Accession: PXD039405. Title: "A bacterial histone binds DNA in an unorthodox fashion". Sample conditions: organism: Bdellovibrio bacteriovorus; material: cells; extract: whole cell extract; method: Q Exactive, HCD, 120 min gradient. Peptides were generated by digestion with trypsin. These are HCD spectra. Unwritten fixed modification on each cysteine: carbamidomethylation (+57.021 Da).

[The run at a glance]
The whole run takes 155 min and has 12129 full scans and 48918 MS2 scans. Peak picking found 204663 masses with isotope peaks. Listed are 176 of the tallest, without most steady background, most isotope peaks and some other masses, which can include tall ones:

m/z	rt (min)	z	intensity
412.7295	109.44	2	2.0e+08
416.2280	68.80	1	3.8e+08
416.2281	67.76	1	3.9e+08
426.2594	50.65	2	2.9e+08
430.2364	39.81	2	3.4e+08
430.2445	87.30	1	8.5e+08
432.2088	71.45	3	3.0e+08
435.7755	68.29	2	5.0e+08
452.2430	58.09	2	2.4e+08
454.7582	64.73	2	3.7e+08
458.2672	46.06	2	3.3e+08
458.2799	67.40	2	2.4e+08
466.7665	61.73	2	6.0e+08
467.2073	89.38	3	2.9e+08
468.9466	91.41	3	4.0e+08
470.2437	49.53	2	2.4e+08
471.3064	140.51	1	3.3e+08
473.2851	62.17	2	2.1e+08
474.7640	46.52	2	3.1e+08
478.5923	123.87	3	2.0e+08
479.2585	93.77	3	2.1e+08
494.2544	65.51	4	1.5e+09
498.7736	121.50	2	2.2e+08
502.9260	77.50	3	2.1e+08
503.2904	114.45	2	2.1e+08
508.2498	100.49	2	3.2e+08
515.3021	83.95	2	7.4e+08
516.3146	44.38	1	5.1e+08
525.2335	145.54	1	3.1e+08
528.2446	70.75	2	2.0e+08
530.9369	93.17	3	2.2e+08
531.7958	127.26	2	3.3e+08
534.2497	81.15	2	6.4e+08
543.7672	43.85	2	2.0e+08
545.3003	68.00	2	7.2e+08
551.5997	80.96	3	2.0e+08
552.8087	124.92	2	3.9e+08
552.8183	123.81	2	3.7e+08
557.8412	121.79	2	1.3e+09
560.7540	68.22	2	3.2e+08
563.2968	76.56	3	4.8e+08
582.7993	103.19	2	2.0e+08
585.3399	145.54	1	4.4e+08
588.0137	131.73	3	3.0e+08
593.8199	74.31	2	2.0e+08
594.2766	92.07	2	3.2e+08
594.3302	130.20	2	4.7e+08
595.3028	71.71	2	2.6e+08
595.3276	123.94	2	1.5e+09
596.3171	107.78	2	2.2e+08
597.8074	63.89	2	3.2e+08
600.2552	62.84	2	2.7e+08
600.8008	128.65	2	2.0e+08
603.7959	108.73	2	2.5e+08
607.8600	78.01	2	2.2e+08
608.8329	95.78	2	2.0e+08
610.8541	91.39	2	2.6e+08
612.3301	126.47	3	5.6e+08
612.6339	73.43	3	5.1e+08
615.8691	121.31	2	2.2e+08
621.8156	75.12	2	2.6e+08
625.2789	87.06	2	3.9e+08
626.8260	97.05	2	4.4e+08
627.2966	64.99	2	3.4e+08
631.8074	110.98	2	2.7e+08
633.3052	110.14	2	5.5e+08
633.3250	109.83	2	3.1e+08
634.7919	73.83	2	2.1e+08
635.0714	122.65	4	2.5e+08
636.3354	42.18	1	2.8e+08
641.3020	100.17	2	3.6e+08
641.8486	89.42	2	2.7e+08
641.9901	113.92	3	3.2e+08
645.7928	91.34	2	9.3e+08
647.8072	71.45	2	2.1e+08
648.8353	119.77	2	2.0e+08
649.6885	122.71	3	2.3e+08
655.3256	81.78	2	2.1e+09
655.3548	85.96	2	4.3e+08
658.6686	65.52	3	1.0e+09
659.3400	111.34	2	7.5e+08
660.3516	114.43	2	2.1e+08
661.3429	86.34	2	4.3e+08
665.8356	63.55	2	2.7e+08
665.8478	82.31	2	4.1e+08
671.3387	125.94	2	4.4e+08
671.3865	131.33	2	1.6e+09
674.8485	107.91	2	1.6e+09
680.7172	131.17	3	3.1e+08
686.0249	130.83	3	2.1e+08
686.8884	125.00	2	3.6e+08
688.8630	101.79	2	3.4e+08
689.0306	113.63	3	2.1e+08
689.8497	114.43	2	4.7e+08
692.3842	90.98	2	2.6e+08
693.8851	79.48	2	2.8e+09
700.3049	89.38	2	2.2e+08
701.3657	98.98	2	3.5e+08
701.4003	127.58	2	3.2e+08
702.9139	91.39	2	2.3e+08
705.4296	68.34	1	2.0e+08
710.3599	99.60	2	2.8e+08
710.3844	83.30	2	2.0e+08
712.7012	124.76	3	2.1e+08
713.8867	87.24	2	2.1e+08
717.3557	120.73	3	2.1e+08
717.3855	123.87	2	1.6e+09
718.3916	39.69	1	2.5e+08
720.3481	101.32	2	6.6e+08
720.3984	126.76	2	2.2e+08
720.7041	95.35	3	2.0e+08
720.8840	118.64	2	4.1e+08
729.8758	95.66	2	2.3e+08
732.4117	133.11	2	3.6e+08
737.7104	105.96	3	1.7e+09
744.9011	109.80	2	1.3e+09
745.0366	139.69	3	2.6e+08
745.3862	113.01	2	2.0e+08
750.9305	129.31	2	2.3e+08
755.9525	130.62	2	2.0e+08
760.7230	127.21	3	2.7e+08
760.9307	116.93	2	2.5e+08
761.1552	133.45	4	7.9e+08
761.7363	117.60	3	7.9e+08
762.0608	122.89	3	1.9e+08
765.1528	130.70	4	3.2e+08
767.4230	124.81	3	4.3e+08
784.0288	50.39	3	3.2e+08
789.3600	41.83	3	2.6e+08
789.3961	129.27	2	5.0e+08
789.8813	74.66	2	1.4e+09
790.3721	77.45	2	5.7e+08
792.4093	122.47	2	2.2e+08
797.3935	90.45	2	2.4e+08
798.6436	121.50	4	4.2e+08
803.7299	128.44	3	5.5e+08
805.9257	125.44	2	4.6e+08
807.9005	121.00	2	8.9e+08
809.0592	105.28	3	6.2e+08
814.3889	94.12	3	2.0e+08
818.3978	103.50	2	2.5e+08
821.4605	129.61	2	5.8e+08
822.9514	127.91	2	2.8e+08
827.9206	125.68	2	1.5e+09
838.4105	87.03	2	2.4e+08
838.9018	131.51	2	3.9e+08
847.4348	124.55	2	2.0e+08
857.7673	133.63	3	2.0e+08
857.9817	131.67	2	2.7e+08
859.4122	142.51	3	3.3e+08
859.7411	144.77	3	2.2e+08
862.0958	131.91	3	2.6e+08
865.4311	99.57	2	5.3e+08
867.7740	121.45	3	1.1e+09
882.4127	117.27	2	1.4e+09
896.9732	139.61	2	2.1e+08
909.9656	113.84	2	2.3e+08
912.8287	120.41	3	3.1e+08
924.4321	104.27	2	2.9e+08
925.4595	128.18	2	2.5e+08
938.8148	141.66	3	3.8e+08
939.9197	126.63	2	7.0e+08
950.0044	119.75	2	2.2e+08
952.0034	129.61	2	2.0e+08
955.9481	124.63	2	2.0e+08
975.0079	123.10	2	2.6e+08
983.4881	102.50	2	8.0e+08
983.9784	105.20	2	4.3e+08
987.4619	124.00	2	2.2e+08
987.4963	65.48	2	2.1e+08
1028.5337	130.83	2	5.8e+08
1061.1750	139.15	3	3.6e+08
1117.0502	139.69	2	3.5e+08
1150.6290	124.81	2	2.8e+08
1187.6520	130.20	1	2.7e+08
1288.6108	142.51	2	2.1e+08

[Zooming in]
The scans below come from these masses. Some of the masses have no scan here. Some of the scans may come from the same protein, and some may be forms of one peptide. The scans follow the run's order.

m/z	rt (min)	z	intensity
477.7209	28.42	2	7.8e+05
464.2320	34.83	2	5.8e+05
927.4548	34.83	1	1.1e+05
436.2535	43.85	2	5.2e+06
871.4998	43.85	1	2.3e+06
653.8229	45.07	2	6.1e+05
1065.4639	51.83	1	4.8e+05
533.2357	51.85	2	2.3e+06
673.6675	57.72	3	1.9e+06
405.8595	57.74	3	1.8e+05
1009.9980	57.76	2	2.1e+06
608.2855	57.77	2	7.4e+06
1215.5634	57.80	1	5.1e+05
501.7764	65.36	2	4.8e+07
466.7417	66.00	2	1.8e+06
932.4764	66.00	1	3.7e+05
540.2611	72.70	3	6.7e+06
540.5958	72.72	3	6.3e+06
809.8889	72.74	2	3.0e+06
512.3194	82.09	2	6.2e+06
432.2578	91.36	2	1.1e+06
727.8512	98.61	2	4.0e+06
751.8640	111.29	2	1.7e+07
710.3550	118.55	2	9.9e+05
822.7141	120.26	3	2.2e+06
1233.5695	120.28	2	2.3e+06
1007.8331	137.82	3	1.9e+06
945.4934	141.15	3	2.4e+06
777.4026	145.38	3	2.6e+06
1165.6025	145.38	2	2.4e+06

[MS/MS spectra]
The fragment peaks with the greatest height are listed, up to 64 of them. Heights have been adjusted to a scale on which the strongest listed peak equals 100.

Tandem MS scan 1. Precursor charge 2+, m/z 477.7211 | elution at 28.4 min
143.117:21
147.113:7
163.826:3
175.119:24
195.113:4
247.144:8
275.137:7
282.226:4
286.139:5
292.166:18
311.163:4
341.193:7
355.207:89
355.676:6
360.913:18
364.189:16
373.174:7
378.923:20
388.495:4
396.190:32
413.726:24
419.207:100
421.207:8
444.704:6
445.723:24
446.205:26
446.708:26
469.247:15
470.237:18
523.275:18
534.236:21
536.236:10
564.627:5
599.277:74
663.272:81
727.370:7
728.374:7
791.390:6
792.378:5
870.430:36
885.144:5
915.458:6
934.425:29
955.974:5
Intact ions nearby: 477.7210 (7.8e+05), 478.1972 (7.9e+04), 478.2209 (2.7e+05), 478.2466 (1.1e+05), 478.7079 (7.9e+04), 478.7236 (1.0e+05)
Potential peptides: {"YKEDPM(ox)R": "near certain, 99%"}
Fragment ions:
y1	175.119
y3	419.207
y4	534.236
y5	663.272
y6^2	396.190
b2	292.166
b3	421.207
b4	536.236
y3-CH4SO	355.207
y4-CH4SO	470.237
y5-CH4SO	599.277
y6-CH4SO	727.370
y6-CH4SO^2	364.189
b2-NH3	275.137
precursor-CH4SO^2	445.723
int KED	373.174

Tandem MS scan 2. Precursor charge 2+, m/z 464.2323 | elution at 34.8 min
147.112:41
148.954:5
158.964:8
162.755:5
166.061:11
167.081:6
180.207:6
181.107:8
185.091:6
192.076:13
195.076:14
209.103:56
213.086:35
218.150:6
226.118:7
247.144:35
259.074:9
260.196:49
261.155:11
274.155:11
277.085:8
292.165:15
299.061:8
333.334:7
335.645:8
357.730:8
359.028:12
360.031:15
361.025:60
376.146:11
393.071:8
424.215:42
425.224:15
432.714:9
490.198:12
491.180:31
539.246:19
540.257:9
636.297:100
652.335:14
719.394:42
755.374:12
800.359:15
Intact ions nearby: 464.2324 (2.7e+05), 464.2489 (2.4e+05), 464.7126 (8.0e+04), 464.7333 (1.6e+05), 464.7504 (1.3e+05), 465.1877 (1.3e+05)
Potential peptides: {"KYPDYNK": "very likely, 95%"}
Fragment ions:
y1	147.112
y2	261.155
y3	424.215
y4	539.246
y5	636.297
b2	292.165
b2-H2O	274.155

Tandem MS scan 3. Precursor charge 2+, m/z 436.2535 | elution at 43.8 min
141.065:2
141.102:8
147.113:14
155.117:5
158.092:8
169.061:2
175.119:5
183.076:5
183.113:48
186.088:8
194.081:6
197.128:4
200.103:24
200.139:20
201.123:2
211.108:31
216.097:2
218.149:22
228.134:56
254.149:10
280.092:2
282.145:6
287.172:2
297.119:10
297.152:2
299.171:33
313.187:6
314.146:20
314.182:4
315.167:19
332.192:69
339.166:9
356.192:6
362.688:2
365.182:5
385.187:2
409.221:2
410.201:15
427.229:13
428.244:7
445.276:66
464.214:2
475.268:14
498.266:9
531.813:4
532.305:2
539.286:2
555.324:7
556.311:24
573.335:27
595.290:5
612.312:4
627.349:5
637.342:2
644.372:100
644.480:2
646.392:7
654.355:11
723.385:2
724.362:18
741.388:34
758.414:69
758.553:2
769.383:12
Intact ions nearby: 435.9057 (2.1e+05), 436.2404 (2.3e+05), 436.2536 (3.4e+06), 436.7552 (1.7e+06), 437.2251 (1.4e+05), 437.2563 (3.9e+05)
Potential peptides: {"LNAQINAK": "near certain, 99%"}
Fragment ions:
y1	147.113
y2	218.149
y3	332.192
y4	445.276
y5	573.335
y5^2	287.172
y6	644.372
y7	758.414
b2	228.134
b3	299.171
b4	427.229
b6	654.355
y2-NH3	201.123
y3-H2O	314.182
y3-NH3	315.167
y5-NH3	556.311
y6-NH3	627.349
y7-NH3	741.388
b2-NH3	211.108
b3-NH3	282.145
b4-H2O	409.221
b4-NH3	410.201
a2	200.139
int NA-CO	158.092
int NA	186.088
int AQ	200.103
int AQI	313.187
int NAQ	314.146
int QIN	356.192

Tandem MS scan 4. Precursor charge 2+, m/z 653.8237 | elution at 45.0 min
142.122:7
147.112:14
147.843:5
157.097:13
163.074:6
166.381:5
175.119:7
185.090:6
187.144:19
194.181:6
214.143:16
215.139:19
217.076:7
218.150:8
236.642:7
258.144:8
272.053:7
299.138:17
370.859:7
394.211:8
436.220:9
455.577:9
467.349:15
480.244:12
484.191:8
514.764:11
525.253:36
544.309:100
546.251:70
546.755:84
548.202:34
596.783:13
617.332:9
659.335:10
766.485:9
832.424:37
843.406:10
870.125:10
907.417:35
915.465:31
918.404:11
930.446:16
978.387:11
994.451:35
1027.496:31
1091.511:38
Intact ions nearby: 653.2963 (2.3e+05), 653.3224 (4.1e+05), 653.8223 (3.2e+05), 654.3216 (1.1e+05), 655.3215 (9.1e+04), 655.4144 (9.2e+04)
Potential peptides: {"ITPSTM(ox)DPTQAK via the M+1 peak": "near certain, 99%"}
Fragment ions:
y1	147.112
y2	218.150
y5	544.309
y6	659.335
y8	907.417
y9	994.451
y10	1091.511
y10^2	546.251
y11^2	596.783
b2	215.139
y9-CH4SO	930.446
a2	187.144
int PS-CO	157.097
int PS	185.090
int PSTM(ox)D	548.202
y10^2 13C	546.755

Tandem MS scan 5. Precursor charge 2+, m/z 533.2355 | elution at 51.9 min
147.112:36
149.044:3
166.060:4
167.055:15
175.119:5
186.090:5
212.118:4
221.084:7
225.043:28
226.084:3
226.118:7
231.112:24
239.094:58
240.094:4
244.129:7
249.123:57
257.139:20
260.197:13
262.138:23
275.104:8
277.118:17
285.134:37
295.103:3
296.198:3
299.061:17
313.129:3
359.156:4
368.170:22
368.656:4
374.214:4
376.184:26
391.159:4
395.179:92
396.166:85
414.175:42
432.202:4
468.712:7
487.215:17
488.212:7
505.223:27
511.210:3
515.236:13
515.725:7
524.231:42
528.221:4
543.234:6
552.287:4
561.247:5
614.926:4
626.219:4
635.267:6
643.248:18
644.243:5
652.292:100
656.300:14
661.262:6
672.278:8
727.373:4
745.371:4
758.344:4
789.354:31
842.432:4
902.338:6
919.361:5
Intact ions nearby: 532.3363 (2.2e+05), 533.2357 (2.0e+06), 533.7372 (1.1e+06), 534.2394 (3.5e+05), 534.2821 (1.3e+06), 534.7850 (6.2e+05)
Potential peptides: {"EFHFENDK": "near certain, 99%"}
Fragment ions:
y1	147.112
y2	262.138
y3	376.184
y4	505.223
y5	652.292
y6	789.354
y6^2	395.179
y7^2	468.712
b2	277.118
b3	414.175
b4	561.247
b7	919.361
y2-H2O	244.129
y3-NH3	359.156
y4-H2O	487.215
y5-NH3	635.267
b3-H2O	396.166
b4-H2O	543.234
b5-H2O	672.278
b7-NH3	902.338
a2	249.123
precursor-H2O^2	524.231
int FH-CO	257.139
int FH	285.134
int FEN	391.159
int FHF	432.202
int HFEN	528.221

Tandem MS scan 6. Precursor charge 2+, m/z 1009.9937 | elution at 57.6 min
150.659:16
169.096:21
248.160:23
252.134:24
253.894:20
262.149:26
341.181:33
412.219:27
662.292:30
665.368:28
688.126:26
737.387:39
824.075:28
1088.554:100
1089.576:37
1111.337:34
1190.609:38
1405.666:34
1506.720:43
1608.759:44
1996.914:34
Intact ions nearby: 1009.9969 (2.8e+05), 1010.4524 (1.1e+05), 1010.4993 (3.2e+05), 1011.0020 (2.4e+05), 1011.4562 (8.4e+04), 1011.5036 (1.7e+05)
Potential peptides: {"PATAATTSETPAATANTVDTK": "very likely, 90%"}
Fragment ions:
y2	248.160
y11	1088.554
y14	1405.666
y15	1506.720
b2	169.096
b4	341.181
b5	412.219
b3-H2O	252.134

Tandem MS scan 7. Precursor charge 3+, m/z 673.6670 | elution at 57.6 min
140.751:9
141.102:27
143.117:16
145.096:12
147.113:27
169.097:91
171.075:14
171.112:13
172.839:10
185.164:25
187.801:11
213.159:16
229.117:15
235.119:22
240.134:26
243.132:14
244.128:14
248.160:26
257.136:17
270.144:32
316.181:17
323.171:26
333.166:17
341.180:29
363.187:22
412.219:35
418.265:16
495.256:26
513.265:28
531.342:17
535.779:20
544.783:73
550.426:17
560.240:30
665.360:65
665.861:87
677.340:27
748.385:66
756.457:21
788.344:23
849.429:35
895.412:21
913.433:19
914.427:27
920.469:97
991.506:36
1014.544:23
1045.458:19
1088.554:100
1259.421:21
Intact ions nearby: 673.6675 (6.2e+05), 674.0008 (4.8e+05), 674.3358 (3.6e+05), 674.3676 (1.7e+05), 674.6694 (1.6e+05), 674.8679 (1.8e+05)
Same neutral mass as scan 6, in a different charge state and at about the same time. Recurring here: scan 6's b2, b4, b5, y2 and y11.
Potential peptides: {"PATAATTSETPAATANTVDTK": "near certain, 99%"}
Fragment ions:
y1	147.113
y2	248.160
y3	363.187
y6	677.340
y7	748.385
y8	849.429
y9	920.469
y10	991.506
y11	1088.554
y11^2	544.783
b2	169.097
b3	270.144
b4	341.180
b5	412.219
b6	513.265
y11-H2O^2	535.779
b4-H2O	323.171
b6-H2O	495.256
b10-H2O	913.433
a2	141.102
int PAA	240.134
int ATA	244.128

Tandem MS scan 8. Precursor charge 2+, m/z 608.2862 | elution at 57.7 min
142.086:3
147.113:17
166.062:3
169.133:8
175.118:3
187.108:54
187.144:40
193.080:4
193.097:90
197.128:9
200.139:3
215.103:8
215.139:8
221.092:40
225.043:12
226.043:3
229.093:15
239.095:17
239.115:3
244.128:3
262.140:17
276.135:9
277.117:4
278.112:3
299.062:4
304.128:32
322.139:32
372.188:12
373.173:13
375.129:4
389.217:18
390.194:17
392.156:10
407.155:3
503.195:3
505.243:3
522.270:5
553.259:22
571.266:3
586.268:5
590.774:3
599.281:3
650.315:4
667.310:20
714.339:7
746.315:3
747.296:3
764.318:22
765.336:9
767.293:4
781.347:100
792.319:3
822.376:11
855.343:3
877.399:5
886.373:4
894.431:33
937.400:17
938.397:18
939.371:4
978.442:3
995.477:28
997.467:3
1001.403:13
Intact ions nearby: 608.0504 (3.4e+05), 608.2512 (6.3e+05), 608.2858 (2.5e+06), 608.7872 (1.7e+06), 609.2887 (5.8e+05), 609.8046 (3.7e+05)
Potential peptides: {"GYTINNYQDK": "near certain, 99%"}
Fragment ions:
y1	147.113
y2	262.140
y3	390.194
y4	553.259
y5	667.310
y6	781.347
y7	894.431
y8	995.477
b2	221.092
b3	322.139
y2-H2O	244.128
y3-H2O	372.188
y3-NH3	373.173
y6-NH3	764.318
y7-NH3	877.399
y9-NH3^2	571.266
b3-H2O	304.128
b8-NH3	937.400
a2	193.097
precursor-H2O^2	599.281
int TI-CO	187.144
int TI-H2O	197.128
int TI	215.139
int NN	229.093
int NY	278.112
int NNY	392.156
int YQD	407.155
int INNY	505.243
b8-NH3 13C	938.397

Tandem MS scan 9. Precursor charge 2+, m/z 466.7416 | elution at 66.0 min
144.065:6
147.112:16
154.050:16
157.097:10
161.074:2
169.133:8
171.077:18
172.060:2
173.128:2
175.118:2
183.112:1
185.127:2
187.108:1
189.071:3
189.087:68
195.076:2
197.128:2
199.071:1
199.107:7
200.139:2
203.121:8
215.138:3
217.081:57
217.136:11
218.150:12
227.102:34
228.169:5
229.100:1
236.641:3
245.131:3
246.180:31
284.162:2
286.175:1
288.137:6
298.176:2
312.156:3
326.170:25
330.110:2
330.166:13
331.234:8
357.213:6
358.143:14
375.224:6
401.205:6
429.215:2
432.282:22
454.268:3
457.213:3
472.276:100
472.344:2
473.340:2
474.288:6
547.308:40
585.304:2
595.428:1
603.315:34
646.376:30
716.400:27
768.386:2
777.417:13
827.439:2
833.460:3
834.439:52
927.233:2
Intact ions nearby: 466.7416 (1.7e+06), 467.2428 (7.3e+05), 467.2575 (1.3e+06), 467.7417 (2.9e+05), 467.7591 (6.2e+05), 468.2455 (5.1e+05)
Potential peptides: {"SEIMPEVK": "near certain, 99%"}
Fragment ions:
y1	147.112
y2	246.180
y3	375.224
y4	472.276
y4^2	236.641
y5	603.315
y6	716.400
b2	217.081
b3	330.166
y2-H2O	228.169
y3-H2O	357.213
y4-H2O	454.268
y5-H2O	585.304
y7-H2O	827.439
b2-H2O	199.071
b3-H2O	312.156
a2	189.087
int PE-CO	199.107
int IM-CO	217.136
int PE	227.102
int MP	229.100
int IM	245.131
int PEV	326.170
int MPE	358.143
int MPEV	457.213

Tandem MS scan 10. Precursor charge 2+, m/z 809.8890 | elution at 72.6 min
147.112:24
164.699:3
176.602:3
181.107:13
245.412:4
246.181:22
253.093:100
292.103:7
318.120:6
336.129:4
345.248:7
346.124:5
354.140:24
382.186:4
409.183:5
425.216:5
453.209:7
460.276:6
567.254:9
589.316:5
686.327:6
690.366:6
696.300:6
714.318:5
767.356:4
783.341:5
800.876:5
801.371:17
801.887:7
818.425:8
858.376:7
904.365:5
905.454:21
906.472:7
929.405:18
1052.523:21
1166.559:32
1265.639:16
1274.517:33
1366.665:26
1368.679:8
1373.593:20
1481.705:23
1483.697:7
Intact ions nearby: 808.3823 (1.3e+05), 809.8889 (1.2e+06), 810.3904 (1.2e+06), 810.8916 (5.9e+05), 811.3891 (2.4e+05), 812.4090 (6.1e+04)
Potential peptides: {"HDTVNFSGATEDVVK": "near certain, 99%"}
Fragment ions:
y1	147.112
y2	246.181
y3	345.248
y4	460.276
y5	589.316
y6	690.366
y8	818.425
y9	905.454
y10	1052.523
y11	1166.559
y12	1265.639
y13	1366.665
y14	1481.705
b2	253.093
b3	354.140
b4	453.209
b5	567.254
b6	714.318
b8	858.376
b9	929.405
b12	1274.517
b13	1373.593
b3-H2O	336.129
b6-H2O	696.300
b7-H2O	783.341
a4	425.216
a6	686.327
precursor-H2O^2	800.876
precursor-NH3^2	801.371
int TED	346.124

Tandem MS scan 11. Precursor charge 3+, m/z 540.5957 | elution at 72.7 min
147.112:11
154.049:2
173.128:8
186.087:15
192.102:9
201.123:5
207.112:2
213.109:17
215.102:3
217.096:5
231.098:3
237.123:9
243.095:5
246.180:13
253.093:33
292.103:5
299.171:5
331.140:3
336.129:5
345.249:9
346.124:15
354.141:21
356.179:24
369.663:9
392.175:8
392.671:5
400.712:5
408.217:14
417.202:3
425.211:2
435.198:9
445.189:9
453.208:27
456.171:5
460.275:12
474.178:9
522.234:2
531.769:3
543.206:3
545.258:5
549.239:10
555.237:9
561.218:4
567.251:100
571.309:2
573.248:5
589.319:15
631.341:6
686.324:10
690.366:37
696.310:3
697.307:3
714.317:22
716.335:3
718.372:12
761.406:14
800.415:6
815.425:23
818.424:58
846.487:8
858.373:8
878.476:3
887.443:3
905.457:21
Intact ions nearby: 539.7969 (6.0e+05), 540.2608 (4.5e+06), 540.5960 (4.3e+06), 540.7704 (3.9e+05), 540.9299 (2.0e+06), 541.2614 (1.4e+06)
Potential peptides: {"HDTVNFSGATEDVVK via the M+1 peak": "near certain, 99%"}
Fragment ions:
y1	147.112
y2	246.180
y3	345.249
y3^2	173.128
y4	460.275
y5	589.319
y6	690.366
y7	761.406
y8	818.424
y9	905.457
b2	253.093
b3	354.141
b4	453.208
b5	567.251
b6	714.317
b8	858.373
y5-H2O	571.309
y8-H2O	800.415
y8-H2O^2	400.712
y9-H2O	887.443
b3-H2O	336.129
b4-H2O	435.198
b5-H2O	549.239
b6-H2O	696.310
b7-H2O^2	392.175
a4	425.211
a6	686.324
int TV	201.123
int DV	215.102
int TE	231.098
int TED	346.124
int TEDV	445.189
b6-H2O 13C	697.307

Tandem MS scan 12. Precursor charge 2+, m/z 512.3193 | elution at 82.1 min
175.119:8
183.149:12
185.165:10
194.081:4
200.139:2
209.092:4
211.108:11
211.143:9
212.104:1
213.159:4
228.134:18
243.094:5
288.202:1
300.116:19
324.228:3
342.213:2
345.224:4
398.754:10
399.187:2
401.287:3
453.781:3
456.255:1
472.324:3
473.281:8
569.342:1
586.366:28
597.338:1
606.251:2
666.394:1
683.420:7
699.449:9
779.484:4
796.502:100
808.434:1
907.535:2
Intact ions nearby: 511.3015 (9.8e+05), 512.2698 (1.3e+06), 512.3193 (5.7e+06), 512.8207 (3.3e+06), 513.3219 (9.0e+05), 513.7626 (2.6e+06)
Potential peptides: {"VQPIIQGLR": "near certain, 99%"}
Fragment ions:
y1	175.119
y2	288.202
y3	345.224
y4	473.281
y5	586.366
y6	699.449
y7	796.502
y7^2	398.754
b2	228.134
y4-NH3	456.255
y5-NH3	569.342
y8-NH3	907.535
b2-NH3	211.108
a2	200.139
int PI-CO	183.149
int PI	211.143
int PII	324.228

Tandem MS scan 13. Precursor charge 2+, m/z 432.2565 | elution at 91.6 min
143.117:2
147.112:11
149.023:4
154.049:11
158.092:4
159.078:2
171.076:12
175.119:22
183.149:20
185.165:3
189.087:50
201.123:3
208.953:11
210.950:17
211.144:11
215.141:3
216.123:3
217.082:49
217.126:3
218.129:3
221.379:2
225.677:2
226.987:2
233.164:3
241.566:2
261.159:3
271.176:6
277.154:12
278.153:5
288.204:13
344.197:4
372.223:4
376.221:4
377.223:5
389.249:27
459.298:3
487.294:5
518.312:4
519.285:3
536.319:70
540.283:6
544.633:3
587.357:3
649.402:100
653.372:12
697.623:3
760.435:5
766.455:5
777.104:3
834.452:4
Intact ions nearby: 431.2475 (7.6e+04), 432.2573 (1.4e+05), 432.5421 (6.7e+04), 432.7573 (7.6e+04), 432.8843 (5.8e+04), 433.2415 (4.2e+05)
Potential peptides: {"PLLYVMK": "very likely, 90%"}
Fragment ions:
y1	147.112
y2	278.153
y3	377.223
y4	540.283
y5	653.372
y6	766.455
b2	211.144
b4	487.294
a2	183.149
a4	459.298

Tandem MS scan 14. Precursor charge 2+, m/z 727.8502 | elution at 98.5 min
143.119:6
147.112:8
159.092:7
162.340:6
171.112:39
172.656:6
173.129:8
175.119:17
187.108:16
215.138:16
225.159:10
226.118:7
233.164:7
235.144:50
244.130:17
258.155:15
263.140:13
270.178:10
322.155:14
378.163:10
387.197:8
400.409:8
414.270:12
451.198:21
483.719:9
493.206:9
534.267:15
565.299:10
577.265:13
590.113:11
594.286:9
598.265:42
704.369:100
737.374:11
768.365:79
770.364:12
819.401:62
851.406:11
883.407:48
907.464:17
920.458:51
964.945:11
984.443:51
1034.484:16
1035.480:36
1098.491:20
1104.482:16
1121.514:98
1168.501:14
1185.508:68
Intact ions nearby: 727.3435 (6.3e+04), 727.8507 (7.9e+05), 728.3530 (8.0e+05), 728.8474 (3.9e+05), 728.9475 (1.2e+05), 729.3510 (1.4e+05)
Potential peptides: {"LGVSNTDGLFEM(ox)R": "near certain, 99%"}
Fragment ions:
y1	175.119
y2	322.155
y3	451.198
y4	598.265
y6	768.365
y7	883.407
y8	984.443
y9	1098.491
y10	1185.508
b2	171.112
b3	270.178
y2-CH4SO	258.155
y3-CH4SO	387.197
y4-CH4SO	534.267
y6-CH4SO	704.369
y7-CH4SO	819.401
y8-H2O^2	483.719
y9-CH4SO	1034.484
y10-CH4SO	1121.514
y10-NH3	1168.501
a2	143.119
int GVS-H2O	226.118
int GVS	244.130

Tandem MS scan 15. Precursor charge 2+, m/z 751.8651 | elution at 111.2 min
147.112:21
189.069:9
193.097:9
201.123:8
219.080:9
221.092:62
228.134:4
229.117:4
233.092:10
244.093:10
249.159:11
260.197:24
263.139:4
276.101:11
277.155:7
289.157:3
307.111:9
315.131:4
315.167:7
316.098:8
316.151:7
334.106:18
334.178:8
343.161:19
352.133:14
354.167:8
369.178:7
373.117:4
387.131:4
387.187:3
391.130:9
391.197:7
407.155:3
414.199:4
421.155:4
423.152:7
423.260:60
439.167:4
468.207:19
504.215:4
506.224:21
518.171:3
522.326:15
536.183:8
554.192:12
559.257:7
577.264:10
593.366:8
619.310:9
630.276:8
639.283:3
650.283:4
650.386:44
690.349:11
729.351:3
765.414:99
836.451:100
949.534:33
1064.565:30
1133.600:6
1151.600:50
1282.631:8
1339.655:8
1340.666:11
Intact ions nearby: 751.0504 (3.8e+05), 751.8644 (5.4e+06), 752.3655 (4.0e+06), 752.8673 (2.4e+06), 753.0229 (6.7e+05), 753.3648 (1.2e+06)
Potential peptides: not identified

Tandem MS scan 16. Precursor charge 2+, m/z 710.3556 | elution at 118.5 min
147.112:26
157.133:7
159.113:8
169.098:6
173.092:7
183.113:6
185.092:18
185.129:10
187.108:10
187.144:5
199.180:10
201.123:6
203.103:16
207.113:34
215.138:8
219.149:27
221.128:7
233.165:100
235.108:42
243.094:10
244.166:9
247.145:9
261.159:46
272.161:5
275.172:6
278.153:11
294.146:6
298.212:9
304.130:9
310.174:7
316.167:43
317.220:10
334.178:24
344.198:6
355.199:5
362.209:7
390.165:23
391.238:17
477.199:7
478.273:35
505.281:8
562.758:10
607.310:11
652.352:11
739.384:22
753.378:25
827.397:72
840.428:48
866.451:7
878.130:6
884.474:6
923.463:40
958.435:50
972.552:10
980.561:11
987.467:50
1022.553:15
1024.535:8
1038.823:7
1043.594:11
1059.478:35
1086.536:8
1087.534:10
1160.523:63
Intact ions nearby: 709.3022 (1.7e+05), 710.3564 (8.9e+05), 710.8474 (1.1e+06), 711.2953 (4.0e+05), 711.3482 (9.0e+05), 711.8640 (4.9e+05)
Potential peptides: {"VSFVM(ox)TSFGMGLK": "near certain, 99%"}
Fragment ions:
y1	147.112
y3	317.220
y5	505.281
y6	652.352
y7	739.384
y8	840.428
y9	987.467
y10	1086.536
b2	187.108
b3	334.178
b11	1160.523
y9-CH4SO	923.463
b2-H2O	169.098
b3-H2O	316.167
a2	159.113
y10 13C	1087.534

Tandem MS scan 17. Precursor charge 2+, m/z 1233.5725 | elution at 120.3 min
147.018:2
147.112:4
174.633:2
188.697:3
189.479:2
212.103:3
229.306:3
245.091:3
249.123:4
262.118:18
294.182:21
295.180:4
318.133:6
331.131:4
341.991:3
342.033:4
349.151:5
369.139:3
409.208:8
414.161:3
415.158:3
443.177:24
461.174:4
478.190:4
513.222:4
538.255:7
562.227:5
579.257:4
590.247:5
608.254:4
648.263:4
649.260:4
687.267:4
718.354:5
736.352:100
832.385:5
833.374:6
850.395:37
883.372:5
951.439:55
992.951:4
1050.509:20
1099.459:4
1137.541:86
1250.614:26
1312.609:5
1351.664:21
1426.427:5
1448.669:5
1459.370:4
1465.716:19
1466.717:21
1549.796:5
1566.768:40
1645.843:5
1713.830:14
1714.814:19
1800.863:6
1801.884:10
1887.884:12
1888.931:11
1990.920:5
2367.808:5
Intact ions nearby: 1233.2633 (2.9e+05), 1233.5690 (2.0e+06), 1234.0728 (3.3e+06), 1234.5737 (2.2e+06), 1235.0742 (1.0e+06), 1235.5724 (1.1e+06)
Potential peptides: {"FNSETSSFTNTISVTNPTEDFK": "near certain, 99%"}
Fragment ions:
y1	147.112
y2	294.182
y3	409.208
y4	538.255
y6	736.352
y7	850.395
y8	951.439
y9	1050.509
y10	1137.541
y11	1250.614
y12	1351.664
y13	1465.716
y14	1566.768
y15	1713.830
y16	1800.863
y17	1887.884
b2	262.118
b3	349.151
b4	478.190
y7-H2O	832.385
y7-NH3	833.374
b2-NH3	245.091
b6-H2O	648.263
int NP	212.103
int FT	249.123
int PTED	443.177
int PTEDF	590.247
y13 13C	1466.717

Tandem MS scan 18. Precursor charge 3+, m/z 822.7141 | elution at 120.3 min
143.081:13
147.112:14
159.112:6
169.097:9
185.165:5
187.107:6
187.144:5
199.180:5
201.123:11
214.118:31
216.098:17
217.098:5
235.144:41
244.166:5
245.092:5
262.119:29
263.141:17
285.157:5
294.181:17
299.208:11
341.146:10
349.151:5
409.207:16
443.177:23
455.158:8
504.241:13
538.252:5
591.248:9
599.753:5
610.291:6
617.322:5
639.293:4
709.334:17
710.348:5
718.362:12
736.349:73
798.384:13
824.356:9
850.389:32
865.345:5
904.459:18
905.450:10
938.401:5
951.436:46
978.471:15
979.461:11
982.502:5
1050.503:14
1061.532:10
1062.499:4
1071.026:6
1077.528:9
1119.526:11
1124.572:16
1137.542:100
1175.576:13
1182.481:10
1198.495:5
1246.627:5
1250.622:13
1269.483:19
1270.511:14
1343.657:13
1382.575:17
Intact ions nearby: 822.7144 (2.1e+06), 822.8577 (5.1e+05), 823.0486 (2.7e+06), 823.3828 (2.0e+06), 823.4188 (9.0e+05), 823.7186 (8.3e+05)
Same neutral mass as scan 17, at another charge and at about the same time. Recurring here: scan 17's y3, y4, y6, y7, y8, y9, y10 and y11.
Potential peptides: {"FNSETSSFTNTISVTNPTEDFK": "near certain, 99%"}
Fragment ions:
y1	147.112
y2	294.181
y3	409.207
y4	538.252
y5	639.293
y6	736.349
y7	850.389
y8	951.436
y9	1050.503
y10	1137.542
y11	1250.622
b2	262.119
b3	349.151
y10-H2O	1119.526
b2-NH3	245.092
b11-H2O	1198.495
int SV-CO	159.112
int SV-H2O	169.097
int SV	187.107
int IS	201.123
int TN	216.098
int PTED	443.177

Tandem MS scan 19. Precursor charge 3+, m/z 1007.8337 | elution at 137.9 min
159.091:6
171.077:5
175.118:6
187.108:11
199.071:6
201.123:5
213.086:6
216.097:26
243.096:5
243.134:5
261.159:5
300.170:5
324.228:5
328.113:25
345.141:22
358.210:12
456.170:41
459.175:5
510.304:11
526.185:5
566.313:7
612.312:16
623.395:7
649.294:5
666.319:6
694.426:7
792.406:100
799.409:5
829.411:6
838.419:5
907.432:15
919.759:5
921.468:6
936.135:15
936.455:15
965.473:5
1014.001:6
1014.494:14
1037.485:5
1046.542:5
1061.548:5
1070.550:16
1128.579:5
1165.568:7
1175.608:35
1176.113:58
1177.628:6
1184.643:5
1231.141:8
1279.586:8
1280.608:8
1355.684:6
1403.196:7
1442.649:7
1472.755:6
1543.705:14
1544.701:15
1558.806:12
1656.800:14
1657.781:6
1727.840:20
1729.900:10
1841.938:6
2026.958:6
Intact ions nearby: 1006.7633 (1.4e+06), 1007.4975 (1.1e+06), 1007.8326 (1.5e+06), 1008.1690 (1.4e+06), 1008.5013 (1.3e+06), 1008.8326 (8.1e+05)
Potential peptides: {"TNPDDQPILWLALTYDKEDPEFLMR via the M+1 peak": "very likely, 90%"}
Fragment ions:
y1	175.118
y4	566.313
y6	792.406
y7	907.432
y10	1279.586
y11	1442.649
y12	1543.705
y13	1656.800
y14	1727.840
y16	2026.958
y16^2	1014.001
y17^2	1070.550
y19^2	1175.608
y23^2	1403.196
b2	216.097
y17-H2O^2	1061.548
y20-NH3^2	1231.141
b2-NH3	199.071
b5-NH3	526.185
int PD	213.086
int FL	261.159
int LW	300.170
int PIL	324.228
int PDD	328.113
int PDDQ	456.170
int PILW	510.304
int PILWL	623.395
int PILWLA	694.426
immonium W	159.091
y16^2 13C	1014.494
y19^2 13C	1176.113
y12 13C	1544.701

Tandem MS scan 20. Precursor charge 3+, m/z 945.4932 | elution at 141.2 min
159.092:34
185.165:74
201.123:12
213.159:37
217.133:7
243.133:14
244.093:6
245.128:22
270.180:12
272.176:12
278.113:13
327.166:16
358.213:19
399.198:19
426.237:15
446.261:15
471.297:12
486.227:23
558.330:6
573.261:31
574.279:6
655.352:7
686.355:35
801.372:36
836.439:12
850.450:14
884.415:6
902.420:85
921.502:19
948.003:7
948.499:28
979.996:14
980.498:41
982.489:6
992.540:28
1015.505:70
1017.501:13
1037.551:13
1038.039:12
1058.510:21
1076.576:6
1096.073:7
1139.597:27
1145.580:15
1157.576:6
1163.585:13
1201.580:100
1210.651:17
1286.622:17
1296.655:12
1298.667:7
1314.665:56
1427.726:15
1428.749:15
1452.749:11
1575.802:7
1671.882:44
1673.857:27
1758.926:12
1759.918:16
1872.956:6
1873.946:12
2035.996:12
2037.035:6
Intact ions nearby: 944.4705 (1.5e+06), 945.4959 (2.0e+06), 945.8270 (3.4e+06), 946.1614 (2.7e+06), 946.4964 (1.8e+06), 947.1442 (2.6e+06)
Potential peptides: {"VIGSSIELYNSPFILWITDLSSHDK": "near certain, 99%"}
Fragment ions:
y3	399.198
y4	486.227
y5	573.261
y7	801.372
y8	902.420
y9	1015.505
y10	1201.580
y11	1314.665
y14	1671.882
y14^2	836.439
y16	1872.956
y17	2035.996
b2	213.159
b3	270.180
b11	1163.585
y8-H2O	884.415
y11-H2O	1296.655
b5-H2O	426.237
b11-H2O	1145.580
a2	185.165
int SI	201.123
int PF-CO	217.133
int IE	243.133
int PF	245.128
int YN	278.113
int PFI	358.213
int PFIL	471.297
immonium W	159.092
y16 13C	1873.946

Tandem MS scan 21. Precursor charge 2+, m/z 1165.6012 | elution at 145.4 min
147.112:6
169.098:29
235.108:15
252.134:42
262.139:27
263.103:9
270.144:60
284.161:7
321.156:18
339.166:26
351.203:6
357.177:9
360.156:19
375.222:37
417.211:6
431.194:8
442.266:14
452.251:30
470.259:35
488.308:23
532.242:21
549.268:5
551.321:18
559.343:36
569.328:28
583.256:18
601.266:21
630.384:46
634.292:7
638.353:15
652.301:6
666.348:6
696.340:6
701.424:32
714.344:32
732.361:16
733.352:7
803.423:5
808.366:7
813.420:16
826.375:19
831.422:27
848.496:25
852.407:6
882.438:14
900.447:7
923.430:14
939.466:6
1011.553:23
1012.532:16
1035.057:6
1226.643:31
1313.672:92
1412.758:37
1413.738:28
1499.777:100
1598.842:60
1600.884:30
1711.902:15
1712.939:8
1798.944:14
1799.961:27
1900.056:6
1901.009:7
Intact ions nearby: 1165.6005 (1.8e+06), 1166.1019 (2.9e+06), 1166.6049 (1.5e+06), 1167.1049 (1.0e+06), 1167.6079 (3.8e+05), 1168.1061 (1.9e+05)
Potential peptides: {"DFPATSLVSVSSQYFAAAILDK": "near certain, 99%"}
Fragment ions:
y1	147.112
y2	262.139
y3	375.222
y4	488.308
y5	559.343
y6	630.384
y7	701.424
y8	848.496
y9	1011.553
y11	1226.643
y12	1313.672
y13	1412.758
y14	1499.777
y15	1598.842
y16	1711.902
y17	1798.944
b2	263.103
b3	360.156
b4	431.194
b5	532.242
b7	732.361
b8	831.422
b6-H2O	601.266
b7-H2O	714.344
b8-H2O	813.420
b9-H2O	900.447
a2	235.108
int PA	169.098
int PAT-H2O	252.134
int PAT	270.144
int PATS	357.177
int FPAT	417.211
int PATSL	470.259
int PATSLV	569.328
y17 13C	1799.961

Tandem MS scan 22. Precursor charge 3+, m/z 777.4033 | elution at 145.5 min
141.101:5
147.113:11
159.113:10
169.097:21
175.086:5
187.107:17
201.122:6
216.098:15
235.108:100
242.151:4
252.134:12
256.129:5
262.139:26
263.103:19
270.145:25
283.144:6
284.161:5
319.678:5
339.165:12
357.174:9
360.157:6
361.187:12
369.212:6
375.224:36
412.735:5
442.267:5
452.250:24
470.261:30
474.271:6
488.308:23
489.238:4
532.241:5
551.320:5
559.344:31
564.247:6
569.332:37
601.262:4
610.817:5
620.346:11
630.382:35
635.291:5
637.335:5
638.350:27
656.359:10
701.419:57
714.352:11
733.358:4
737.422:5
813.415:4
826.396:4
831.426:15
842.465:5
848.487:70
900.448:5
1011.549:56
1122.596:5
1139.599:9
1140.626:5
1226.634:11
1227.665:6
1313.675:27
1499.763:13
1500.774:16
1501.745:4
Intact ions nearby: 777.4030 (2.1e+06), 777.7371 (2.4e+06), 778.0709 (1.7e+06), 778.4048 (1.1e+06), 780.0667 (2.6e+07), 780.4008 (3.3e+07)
The same neutral mass as scan 21, in a different charge state and at about the same time. Shared peaks include scan 21's y5, y6, y7, y8, y9, y11, y12 and y14.
Potential peptides: {"DFPATSLVSVSSQYFAAAILDK": "near certain, 99%"}
Fragment ions:
y1	147.113
y2	262.139
y3	375.224
y4	488.308
y5	559.344
y6	630.382
y7	701.419
y8	848.487
y9	1011.549
y10	1139.599
y11	1226.634
y12	1313.675
y14	1499.763
b2	263.103
b3	360.157
b5	532.241
b8	831.426
y10-NH3	1122.596
b6-H2O	601.262
b7-H2O	714.352
b8-H2O	813.415
b9-H2O	900.448
a2	235.108
int PA-CO	141.101
int VS-CO	159.113
int PA	169.097
int VS	187.107
int SL	201.122
int SQ	216.098
int PAT-H2O	252.134
int PAT	270.145
int PATS	357.174
int FAAA	361.187
int PATSL	470.261
int PATSLV	569.332
y14 13C	1500.774

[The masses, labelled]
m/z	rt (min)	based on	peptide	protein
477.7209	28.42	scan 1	YKEDPM(ox)R	yidC
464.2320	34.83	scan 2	KYPDYNK	yidC
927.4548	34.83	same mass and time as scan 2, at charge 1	KYPDYNK	yidC
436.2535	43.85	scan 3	LNAQINAK	yidC
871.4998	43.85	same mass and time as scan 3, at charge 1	LNAQINAK	yidC
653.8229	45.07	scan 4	ITPSTM(ox)DPTQAK via the M+1 peak	yidC
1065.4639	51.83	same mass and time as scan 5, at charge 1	EFHFENDK	yidC
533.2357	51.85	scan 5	EFHFENDK	yidC
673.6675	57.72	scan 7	PATAATTSETPAATANTVDTK	yidC
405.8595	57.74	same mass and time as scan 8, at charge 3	GYTINNYQDK	yidC
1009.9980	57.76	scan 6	PATAATTSETPAATANTVDTK	yidC
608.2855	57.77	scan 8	GYTINNYQDK	yidC
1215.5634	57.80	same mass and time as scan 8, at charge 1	GYTINNYQDK	yidC
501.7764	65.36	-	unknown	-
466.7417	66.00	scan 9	SEIMPEVK	yidC
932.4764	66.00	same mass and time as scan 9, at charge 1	SEIMPEVK	yidC
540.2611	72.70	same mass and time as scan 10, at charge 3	HDTVNFSGATEDVVK	yidC
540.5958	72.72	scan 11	HDTVNFSGATEDVVK via the M+1 peak	yidC
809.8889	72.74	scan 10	HDTVNFSGATEDVVK	yidC
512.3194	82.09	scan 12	VQPIIQGLR	yidC
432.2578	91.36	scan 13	PLLYVMK	yidC
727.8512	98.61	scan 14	LGVSNTDGLFEM(ox)R	yidC
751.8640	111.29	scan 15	unknown	-
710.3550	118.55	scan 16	VSFVM(ox)TSFGMGLK	yidC
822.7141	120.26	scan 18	FNSETSSFTNTISVTNPTEDFK	yidC
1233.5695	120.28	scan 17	FNSETSSFTNTISVTNPTEDFK	yidC
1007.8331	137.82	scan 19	TNPDDQPILWLALTYDKEDPEFLMR via the M+1 peak	acrD
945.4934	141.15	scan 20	VIGSSIELYNSPFILWITDLSSHDK	yidC
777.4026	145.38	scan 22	DFPATSLVSVSSQYFAAAILDK	yidC
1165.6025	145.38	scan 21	DFPATSLVSVSSQYFAAAILDK	yidC

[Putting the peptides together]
- Scans 1, 2, 3, 4, 5, 6, 7, 8, 9, 10, 11, 12, 13, 14, 16, 17, 18, 20, 21 and 22: 16 peptides of Membrane protein insertase YidC (yidC, Q6MGL3). These scans cover residues 36-42, 53-73, 85-115, 122-134, 171-192, 230-282, 337-343, 384-392, 395-401, 437-461 and 479-490 of its 539 residues.